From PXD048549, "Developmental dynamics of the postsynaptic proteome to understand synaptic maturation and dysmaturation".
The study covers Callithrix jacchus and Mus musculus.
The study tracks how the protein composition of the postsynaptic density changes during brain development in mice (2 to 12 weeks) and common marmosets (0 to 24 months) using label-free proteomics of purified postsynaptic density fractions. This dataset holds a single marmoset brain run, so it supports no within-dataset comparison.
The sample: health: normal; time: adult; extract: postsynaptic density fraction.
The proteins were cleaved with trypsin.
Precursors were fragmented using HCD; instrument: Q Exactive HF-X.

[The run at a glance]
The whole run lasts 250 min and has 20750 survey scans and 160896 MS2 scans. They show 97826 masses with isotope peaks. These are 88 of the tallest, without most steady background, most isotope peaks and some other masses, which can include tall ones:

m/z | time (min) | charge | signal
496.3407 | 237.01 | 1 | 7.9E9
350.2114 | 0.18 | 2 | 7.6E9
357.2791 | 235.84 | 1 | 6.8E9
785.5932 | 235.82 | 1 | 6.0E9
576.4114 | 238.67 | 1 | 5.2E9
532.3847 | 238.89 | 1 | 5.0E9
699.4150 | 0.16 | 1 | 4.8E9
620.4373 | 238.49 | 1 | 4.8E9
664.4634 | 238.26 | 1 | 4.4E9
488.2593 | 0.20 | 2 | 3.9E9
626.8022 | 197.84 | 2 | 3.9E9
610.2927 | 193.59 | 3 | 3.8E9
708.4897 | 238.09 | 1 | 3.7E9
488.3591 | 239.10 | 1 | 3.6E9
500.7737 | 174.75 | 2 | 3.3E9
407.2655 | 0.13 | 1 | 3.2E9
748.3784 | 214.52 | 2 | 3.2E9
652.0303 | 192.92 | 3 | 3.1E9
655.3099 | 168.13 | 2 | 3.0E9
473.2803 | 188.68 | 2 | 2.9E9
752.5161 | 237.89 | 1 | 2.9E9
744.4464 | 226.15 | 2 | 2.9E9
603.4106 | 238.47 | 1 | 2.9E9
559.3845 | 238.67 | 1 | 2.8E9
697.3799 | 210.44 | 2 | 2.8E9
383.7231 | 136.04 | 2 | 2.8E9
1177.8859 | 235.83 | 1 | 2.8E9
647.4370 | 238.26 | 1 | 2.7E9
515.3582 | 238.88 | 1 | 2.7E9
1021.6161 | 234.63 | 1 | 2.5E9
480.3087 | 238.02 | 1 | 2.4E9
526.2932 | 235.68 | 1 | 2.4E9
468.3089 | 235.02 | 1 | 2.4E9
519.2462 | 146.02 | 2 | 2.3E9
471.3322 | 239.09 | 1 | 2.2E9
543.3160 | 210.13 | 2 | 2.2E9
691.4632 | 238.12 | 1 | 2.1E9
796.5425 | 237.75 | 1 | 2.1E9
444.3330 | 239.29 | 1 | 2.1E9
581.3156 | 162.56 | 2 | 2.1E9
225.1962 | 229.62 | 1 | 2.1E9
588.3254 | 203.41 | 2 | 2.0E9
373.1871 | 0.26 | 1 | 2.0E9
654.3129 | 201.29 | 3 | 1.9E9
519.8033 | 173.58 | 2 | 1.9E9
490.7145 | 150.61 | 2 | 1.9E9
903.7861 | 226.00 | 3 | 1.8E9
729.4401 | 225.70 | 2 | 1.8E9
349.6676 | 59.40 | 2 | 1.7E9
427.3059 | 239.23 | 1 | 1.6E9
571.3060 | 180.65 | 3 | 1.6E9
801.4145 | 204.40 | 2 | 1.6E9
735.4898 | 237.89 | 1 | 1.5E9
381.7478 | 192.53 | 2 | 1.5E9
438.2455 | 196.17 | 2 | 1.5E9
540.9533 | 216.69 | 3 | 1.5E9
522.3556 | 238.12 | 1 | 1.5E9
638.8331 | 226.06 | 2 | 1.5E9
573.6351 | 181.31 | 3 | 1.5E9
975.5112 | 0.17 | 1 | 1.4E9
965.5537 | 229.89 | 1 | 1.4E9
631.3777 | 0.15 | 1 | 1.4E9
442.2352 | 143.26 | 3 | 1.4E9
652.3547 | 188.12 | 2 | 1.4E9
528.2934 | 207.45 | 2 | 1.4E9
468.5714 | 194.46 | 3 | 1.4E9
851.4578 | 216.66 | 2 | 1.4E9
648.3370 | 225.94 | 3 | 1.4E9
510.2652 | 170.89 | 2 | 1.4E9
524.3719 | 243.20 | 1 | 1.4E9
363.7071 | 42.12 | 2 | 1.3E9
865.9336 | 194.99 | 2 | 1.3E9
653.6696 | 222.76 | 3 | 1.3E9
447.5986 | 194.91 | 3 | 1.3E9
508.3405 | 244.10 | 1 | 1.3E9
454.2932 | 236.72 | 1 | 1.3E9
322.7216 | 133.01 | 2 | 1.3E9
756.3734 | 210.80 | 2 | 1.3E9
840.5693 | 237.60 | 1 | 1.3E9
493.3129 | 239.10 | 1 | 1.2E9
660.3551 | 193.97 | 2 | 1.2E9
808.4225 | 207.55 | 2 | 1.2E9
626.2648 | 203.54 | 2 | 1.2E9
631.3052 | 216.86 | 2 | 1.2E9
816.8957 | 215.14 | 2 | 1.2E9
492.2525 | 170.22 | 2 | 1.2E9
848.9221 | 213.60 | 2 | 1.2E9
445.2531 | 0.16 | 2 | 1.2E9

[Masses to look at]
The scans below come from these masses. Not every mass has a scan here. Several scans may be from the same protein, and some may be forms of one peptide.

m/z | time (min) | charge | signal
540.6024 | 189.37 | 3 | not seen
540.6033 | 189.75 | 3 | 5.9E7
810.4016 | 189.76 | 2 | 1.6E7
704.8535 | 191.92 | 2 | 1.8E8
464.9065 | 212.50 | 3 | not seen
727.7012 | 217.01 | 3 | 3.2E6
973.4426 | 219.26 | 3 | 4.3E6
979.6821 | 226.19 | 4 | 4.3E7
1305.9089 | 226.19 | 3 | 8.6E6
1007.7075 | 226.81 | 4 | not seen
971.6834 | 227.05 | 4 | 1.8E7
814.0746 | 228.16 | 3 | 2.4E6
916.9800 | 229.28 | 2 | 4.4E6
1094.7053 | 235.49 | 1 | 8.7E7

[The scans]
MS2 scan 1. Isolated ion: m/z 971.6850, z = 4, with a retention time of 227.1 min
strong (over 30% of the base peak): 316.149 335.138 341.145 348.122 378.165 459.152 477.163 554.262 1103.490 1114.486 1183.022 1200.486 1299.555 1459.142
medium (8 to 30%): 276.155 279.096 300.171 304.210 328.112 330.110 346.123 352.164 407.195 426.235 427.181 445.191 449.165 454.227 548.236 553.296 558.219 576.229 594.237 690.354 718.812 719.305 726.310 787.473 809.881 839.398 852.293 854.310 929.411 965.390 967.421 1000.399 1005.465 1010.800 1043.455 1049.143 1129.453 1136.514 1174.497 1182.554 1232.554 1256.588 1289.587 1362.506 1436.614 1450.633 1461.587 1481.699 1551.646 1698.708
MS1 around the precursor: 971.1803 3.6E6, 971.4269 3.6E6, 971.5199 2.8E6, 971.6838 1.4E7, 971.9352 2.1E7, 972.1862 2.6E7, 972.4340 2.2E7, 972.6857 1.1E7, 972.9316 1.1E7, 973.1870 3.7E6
Best match: MESEVYDIPENIVHGSGSQLFDHVAEC[+58.0055]LGDFMEK (prob. 99%)
Labelled peaks: y2+ at 276.155, internal YD at 279.096, internal SEV at 316.149, internal ESE-H2O at 328.112, b3-H2O+ at 330.110, internal PEN at 341.145, internal ESE at 346.123, b3+ at 348.122, internal VYD at 378.165, y3+ at 407.195, internal ESEV at 445.191, a4+ at 449.165, internal IPEN at 454.227, b4-H2O+ at 459.152, b4+ at 477.163, a5+ at 548.236, internal PENIV at 553.296, y4+ at 554.262, b5-H2O+ at 558.219, b5+ at 576.229, internal PENIVH at 690.354, y12++ at 718.812, y6+ at 726.310, y7+ at 839.398, b7+ at 854.310, b17++ at 929.411, b8+ at 967.421, y8+ at 1000.399, y27+++ at 1010.800, y28+++ at 1049.143, y29+++ at 1103.490, y20++ at 1114.486, y9+ at 1129.453, y30+++ at 1136.514, y21-NH3++ at 1174.497, y21++ at 1183.022, y10+ at 1200.486, y22++ at 1232.554, y11+ at 1299.555, y12+ at 1436.614, y26-NH3++ at 1450.633, y26++ at 1459.142, y13+ at 1551.646, y14+ at 1698.708

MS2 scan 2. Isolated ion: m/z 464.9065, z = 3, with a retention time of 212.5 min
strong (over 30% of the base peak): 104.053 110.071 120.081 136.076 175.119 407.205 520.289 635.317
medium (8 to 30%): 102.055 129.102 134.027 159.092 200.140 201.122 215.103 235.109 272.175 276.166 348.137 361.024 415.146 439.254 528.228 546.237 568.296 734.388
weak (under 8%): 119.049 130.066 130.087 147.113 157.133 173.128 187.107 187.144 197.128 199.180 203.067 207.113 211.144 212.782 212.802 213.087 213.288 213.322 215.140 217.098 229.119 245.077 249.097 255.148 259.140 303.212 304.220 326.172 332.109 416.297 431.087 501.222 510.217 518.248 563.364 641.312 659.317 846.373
Best match: LSDETLVDIMTR (prob. 99%)
Labelled peaks: Imm-E at 102.055, Imm-M at 104.053, a2+ at 173.128, y1+ at 175.119, b2+ at 201.122, y2-NH3+ at 259.140, y2+ at 276.166, internal SDE at 332.109, y3+ at 407.205, y4+ at 520.289, b5-H2O+ at 528.228, b5+ at 546.237, y5+ at 635.317, b6-H2O+ at 641.312, b6+ at 659.317, y6+ at 734.388

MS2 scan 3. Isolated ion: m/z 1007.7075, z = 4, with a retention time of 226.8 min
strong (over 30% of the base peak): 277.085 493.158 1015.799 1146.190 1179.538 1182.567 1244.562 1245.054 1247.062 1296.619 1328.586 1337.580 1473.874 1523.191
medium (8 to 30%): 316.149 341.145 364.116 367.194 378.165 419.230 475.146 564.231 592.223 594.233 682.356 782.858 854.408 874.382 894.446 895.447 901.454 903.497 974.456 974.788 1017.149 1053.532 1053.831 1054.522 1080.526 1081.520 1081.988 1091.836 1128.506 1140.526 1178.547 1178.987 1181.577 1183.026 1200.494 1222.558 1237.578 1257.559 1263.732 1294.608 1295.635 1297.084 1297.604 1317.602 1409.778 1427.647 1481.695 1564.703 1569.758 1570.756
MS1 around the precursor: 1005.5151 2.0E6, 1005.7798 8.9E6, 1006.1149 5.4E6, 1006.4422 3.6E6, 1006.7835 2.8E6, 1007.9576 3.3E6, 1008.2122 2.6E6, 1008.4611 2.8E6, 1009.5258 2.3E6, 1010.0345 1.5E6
Best match: M[+15.9949]ESEVYDIPENIVHGSGSQLFDHVAEC[+58.0055]LGDFMEKK (prob. 90%)
Labelled peaks: b2+ at 277.085, internal SEV at 316.149, internal PEN at 341.145, b3+ at 364.116, internal VYD at 378.165, b4-H2O+ at 475.146, b4+ at 493.158, a5+ at 564.231, b5+ at 592.223, y5+ at 682.356, y13++ at 782.858, y7+ at 854.408, y27+++ at 1015.799, y29+++ at 1091.836, y9+ at 1128.506, y30+++ at 1146.190, y21++ at 1178.547, y22++ at 1247.062, y10+ at 1257.559, y23++ at 1296.619, y11+ at 1328.586, y12+ at 1427.647, y27++ at 1523.191, y13+ at 1564.703, y28-H2O++ at 1570.756

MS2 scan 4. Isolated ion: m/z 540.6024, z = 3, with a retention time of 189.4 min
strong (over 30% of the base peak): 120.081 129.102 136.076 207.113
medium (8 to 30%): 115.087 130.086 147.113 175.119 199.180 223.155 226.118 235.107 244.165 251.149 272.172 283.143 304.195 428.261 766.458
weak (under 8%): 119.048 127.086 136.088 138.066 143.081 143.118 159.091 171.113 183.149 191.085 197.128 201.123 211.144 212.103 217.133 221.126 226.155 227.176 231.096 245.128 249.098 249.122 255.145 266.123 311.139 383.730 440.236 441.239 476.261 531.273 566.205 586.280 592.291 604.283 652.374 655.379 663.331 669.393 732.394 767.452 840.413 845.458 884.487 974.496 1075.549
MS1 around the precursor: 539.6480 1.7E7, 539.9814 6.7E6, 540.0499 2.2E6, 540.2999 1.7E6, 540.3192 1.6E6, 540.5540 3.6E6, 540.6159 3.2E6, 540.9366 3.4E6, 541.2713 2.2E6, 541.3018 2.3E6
Best match: AYYFTELKDDQVK (prob. 99%)
Labelled peaks: Imm-F at 120.081, y1-H2O+ at 129.102, y1-NH3+ at 130.086, Imm-Y at 136.076, y1+ at 147.113, a2+ at 207.113, b2+ at 235.107, y5-H2O+ at 586.280, y5+ at 604.283, y6+ at 732.394, y7+ at 845.458, y8+ at 974.496, y9+ at 1075.549

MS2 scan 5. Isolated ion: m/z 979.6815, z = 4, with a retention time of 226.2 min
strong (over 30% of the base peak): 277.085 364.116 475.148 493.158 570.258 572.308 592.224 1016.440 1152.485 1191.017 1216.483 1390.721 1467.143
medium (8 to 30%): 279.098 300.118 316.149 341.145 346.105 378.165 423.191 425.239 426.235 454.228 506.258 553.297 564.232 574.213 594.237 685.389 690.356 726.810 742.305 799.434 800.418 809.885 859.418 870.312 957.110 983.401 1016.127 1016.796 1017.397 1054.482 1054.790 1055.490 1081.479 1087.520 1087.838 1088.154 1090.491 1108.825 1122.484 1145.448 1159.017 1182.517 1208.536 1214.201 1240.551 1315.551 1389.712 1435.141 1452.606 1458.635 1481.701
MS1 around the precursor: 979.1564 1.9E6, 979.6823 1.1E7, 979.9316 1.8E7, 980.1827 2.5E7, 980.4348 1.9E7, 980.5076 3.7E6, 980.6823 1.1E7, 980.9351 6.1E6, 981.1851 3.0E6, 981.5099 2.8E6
Relative to scan 3, this peptide measures about 112.10 Da lighter. The peaks in common include that scan's b2+, b3+, b4+ and b5+. Moved by the same mass: scan 3's y5+ to 570.258 (y4+ here), y7+ to 742.305 (y6+ here), y10+ to 1145.448 (y9+ here), y11+ to 1216.483 (y10+ here), y12+ to 1315.551 (y11+ here).
Best match: M[+15.9949]ESEVYDIPENIVHGSGSQLFDHVAEC[+58.0055]LGDFM[+15.9949]EK (prob. 99%)
Labelled peaks: b2+ at 277.085, internal YD at 279.098, b3-CH4SO+ at 300.118, internal SEV at 316.149, internal PEN at 341.145, b3-H2O+ at 346.105, b3+ at 364.116, internal VYD at 378.165, y3+ at 423.191, internal IPEN at 454.228, b4-H2O+ at 475.148, b4+ at 493.158, y4-CH4SO+ at 506.258, internal PENIV at 553.297, a5+ at 564.232, y4+ at 570.258, b5-H2O+ at 574.213, b5+ at 592.224, internal PENIVH at 690.356, y12++ at 726.810, y6+ at 742.305, b7+ at 870.312, b8+ at 983.401, y27+++ at 1016.127, y28+++ at 1054.482, y29+++ at 1108.825, y20++ at 1122.484, y9+ at 1145.448, y10-CH4SO+ at 1152.485, y21-CH4SO++ at 1159.017, y21++ at 1191.017, b32+++ at 1214.201, y10+ at 1216.483, y22++ at 1240.551, y11+ at 1315.551, y12+ at 1452.606, y26-NH3++ at 1458.635, y26++ at 1467.143

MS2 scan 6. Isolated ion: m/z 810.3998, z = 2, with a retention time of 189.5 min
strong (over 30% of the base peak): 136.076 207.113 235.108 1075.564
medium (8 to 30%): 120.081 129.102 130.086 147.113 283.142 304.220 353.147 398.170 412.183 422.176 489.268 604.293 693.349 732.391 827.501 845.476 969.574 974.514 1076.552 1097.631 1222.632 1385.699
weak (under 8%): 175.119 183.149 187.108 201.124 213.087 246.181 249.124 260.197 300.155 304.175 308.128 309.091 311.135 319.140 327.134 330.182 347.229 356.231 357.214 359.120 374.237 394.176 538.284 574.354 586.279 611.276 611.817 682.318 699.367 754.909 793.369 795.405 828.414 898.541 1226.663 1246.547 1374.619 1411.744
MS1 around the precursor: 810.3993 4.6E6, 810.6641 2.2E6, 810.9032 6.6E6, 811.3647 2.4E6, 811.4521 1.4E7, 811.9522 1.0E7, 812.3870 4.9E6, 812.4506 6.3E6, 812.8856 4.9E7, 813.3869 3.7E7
The same neutral mass as scan 4, in a different charge state and at about the same time. The peaks in common include that scan's b2+, y1+, y5+, y6+, y7+, y8+ and y9+.
Best match: AYYFTELKDDQVK (prob. 99%)
Labelled peaks: Imm-F at 120.081, y1-H2O+ at 129.102, y1-NH3+ at 130.086, Imm-Y at 136.076, y1+ at 147.113, a2+ at 207.113, b2+ at 235.108, y2+ at 246.181, internal FT at 249.124, internal YY at 327.134, y3-H2O+ at 356.231, y3-NH3+ at 357.214, internal DDQ at 359.120, y3+ at 374.237, internal YFT-H2O at 394.176, b3+ at 398.170, internal YFT at 412.183, y4+ at 489.268, y9++ at 538.284, y5-H2O+ at 586.279, y5+ at 604.293, y10++ at 611.817, y11++ at 693.349, y6+ at 732.391, y7+ at 845.476, y8+ at 974.514, y9+ at 1075.564, y10+ at 1222.632, b11+ at 1374.619, y11+ at 1385.699

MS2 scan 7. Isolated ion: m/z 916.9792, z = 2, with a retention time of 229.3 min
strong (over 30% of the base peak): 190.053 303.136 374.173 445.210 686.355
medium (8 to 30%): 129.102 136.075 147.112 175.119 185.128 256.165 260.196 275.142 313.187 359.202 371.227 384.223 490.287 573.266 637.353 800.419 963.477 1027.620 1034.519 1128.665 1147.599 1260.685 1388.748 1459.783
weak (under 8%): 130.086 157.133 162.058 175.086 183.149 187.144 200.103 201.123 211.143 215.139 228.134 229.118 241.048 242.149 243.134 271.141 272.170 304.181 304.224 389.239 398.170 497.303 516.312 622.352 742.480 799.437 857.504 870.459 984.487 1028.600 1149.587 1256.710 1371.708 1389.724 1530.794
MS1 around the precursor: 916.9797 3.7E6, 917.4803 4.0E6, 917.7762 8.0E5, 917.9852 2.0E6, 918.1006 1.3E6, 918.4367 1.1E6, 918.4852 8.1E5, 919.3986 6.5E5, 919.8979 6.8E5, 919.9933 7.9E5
Best match: [+42.0106]-M[+15.9949]IAAQLLAYYFTELK (prob. 99%)
Labelled peaks: y1-H2O+ at 129.102, y1-NH3+ at 130.086, Imm-Y at 136.075, y1+ at 147.112, internal IA-CO at 157.133, a1+ at 162.058, internal IA at 185.128, b1+ at 190.053, internal AQ at 200.103, internal EL-CO at 215.139, internal QL at 242.149, internal EL at 243.134, internal IAA at 256.165, y2+ at 260.196, internal AAQ at 271.141, a2+ at 275.142, b2+ at 303.136, internal AQL at 313.187, y3-H2O+ at 371.227, b3+ at 374.173, internal IAAQ at 384.223, y3+ at 389.239, internal AYY at 398.170, b4+ at 445.210, y4+ at 490.287, b5+ at 573.266, b6-CH4SO+ at 622.352, y5+ at 637.353, b6+ at 686.355, b7+ at 799.437, y6+ at 800.419, b8+ at 870.459, y7+ at 963.477, y8+ at 1034.519, y9+ at 1147.599, y10+ at 1260.685, y11-NH3+ at 1371.708, y11+ at 1388.748, y12+ at 1459.783, y13+ at 1530.794

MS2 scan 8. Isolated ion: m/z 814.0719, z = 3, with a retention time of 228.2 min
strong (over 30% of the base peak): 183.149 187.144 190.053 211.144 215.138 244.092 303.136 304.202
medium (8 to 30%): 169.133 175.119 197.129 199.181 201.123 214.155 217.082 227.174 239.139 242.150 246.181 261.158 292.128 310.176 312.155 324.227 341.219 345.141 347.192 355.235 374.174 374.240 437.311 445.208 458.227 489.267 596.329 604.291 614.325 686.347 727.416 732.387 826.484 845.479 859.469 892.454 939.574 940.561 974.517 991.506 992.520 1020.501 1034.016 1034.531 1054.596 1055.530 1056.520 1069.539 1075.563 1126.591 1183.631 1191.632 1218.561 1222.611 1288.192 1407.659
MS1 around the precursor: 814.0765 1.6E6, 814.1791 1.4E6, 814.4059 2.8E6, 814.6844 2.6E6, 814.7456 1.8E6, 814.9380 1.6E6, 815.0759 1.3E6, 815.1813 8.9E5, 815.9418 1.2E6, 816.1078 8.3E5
Best match: MIAAQLLAY[+79.9663]YFTELKDDQVK (prob. 50%); alternatively MIAAQLLAYY[+79.9663]FTELKDDQVK (prob. 25%)
Labelled peaks, assuming the first: y2+ at 246.181, y3+ at 374.240, y4+ at 489.267, y5+ at 604.291, y6+ at 732.387, y7+ at 845.479, y8+ at 974.517, y9+ at 1075.563, b10+ at 1218.561

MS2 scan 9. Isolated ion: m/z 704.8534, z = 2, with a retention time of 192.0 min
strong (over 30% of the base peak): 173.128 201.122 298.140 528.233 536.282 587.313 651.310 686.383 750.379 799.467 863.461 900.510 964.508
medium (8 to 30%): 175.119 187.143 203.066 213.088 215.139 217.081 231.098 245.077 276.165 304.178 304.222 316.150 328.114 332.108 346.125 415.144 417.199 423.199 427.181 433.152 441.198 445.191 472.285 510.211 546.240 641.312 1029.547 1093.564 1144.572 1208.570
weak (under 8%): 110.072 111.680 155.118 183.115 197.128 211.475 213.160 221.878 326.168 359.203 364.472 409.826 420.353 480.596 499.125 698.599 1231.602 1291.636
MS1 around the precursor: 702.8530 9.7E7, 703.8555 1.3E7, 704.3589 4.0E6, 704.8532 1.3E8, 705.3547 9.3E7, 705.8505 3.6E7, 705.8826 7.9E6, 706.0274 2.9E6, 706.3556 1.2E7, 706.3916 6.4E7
Against scan 2, this peptide measures about 15.99 Da heavier. The peaks in common include that scan's b2+, b5+, y1+ and y2+. Moved by the same mass: scan 2's y3+ to 423.199, y4+ to 536.282, y5+ to 651.310, y6+ to 750.379.
Best match: LSDETLVDIM[+15.9949]TR (prob. 99%)
Labelled peaks: a2+ at 173.128, y1+ at 175.119, b2-H2O+ at 183.115, internal TL-CO at 187.143, internal TL-H2O at 197.128, b2+ at 201.122, internal SD at 203.066, internal ET-H2O at 213.088, internal LV at 213.160, internal TL at 215.139, internal DE-CO at 217.081, internal ET at 231.098, internal DE at 245.077, y2+ at 276.165, b3-H2O+ at 298.140, b3+ at 316.150, internal DET-H2O at 328.114, internal SDE at 332.108, internal DET at 346.125, y3-CH4SO+ at 359.203, a4+ at 417.199, y3+ at 423.199, b4-H2O+ at 427.181, internal SDET at 433.152, b4+ at 445.191, y4-CH4SO+ at 472.285, b5-H2O+ at 528.233, y4+ at 536.282, b5+ at 546.240, y5-CH4SO+ at 587.313, b6-H2O+ at 641.312, y5+ at 651.310, y6-CH4SO+ at 686.383, y6+ at 750.379, y7-CH4SO+ at 799.467, y7+ at 863.461, y8-CH4SO+ at 900.510, y8+ at 964.508, y9-CH4SO+ at 1029.547, y9+ at 1093.564, y10-CH4SO+ at 1144.572, y10+ at 1208.570

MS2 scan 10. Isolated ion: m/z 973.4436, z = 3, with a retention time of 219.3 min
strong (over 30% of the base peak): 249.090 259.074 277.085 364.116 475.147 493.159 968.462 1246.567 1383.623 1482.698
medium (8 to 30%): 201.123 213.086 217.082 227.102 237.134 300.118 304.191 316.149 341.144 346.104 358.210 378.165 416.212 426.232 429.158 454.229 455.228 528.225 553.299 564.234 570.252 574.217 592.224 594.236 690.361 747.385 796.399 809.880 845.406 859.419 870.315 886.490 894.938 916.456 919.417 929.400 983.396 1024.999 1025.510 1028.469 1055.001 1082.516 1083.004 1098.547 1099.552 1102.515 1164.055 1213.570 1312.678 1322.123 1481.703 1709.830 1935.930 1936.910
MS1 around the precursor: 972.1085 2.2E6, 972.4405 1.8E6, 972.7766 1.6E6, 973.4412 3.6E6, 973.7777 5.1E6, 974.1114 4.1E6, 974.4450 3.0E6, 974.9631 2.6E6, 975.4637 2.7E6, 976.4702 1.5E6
Compared with scan 5, this peptide measures about 997.39 Da lighter. Shared peaks include that scan's b2+, b3+, b4+, b5+, b7+ and b8+. Moved by the same mass, divided by the ion's charge: scan 5's y12+ to 455.228 (y4+ here), y26++ to 968.462 (y18++ here).
Best match: M[+15.9949]ESEVYDIPENIVHGSGSQLFDHVAE (prob. 99%)
Labelled peaks: b2-CH4SO+ at 213.086, internal ES at 217.082, internal PE at 227.102, internal VH at 237.134, a2+ at 249.090, b2-H2O+ at 259.074, b2+ at 277.085, b3-CH4SO+ at 300.118, internal SEV at 316.149, internal PEN at 341.144, b3-H2O+ at 346.104, b3+ at 364.116, internal VYD at 378.165, b4-CH4SO+ at 429.158, internal IPEN at 454.229, y4+ at 455.228, b4-H2O+ at 475.147, b4+ at 493.159, b5-CH4SO+ at 528.225, internal PENIV at 553.299, a5+ at 564.234, y5+ at 570.252, b5-H2O+ at 574.217, b5+ at 592.224, b7+ at 870.315, y18++ at 968.462, b8+ at 983.396, y19++ at 1024.999, y19++ iso1 at 1025.510, y9-NH3+ at 1028.469, y20++ at 1082.516, y10+ at 1102.515, y21++ at 1164.055, y22++ at 1213.570, y12+ at 1246.567, y13+ at 1383.623, y14+ at 1482.698, y16+ at 1709.830, y18+ at 1935.930

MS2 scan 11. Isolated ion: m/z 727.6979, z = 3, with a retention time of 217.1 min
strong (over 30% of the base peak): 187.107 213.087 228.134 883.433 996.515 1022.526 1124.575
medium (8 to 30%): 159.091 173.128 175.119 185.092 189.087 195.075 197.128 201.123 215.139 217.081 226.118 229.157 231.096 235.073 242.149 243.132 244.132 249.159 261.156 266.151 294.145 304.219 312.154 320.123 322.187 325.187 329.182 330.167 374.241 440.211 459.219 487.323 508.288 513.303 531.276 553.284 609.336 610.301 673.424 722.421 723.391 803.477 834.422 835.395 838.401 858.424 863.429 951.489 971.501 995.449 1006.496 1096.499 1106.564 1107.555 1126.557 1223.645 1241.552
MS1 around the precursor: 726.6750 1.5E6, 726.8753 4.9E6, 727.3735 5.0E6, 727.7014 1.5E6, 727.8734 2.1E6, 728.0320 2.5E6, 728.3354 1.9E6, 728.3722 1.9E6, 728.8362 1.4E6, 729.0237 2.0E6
Best match: IPDGSEKGDFIALDLGGSSFR (prob. 90%)
Labelled peaks: y1+ at 175.119, y2+ at 322.187, y5+ at 553.284, y6+ at 610.301, y7+ at 723.391, b17-H2O++ at 834.422, y8+ at 838.401, y9+ at 951.489, y10+ at 1022.526

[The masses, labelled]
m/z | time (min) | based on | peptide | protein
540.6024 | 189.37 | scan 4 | AYYFTELKDDQVK | HK1
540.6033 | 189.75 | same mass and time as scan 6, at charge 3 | AYYFTELKDDQVK | HK1
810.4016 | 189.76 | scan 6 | AYYFTELKDDQVK | HK1
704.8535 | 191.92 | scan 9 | LSDETLVDIM[+15.9949]TR | HK1
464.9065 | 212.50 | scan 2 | LSDETLVDIMTR | HK1
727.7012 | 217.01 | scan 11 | IPDGSEKGDFIALDLGGSSFR | HK1
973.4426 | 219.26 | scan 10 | M[+15.9949]ESEVYDIPENIVHGSGSQLFDHVAE | HK1
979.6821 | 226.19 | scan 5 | M[+15.9949]ESEVYDIPENIVHGSGSQLFDHVAEC[+58.0055]LGDFM[+15.9949]EK | HK1
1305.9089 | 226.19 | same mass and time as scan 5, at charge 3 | M[+15.9949]ESEVYDIPENIVHGSGSQLFDHVAEC[+58.0055]LGDFM[+15.9949]EK | HK1
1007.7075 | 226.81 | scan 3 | M[+15.9949]ESEVYDIPENIVHGSGSQLFDHVAEC[+58.0055]LGDFMEKK | HK1
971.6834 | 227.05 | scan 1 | MESEVYDIPENIVHGSGSQLFDHVAEC[+58.0055]LGDFMEK | HK1
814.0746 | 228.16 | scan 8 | MIAAQLLAY[+79.9663]YFTELKDDQVK (only a guess) | HK1, if the peptide is right
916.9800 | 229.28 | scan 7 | [+42.0106]-M[+15.9949]IAAQLLAYYFTELK | HK1
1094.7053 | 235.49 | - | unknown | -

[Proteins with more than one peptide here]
- Scans 1, 2, 3, 4, 5, 6, 7, 9, 10 and 11: 7 peptides of hexokinase (HK1, F6WZV7). These scans cover residues 1-20, 31-42, 71-91 and 107-141 of its 917 residues. Scan 8 may belong here too.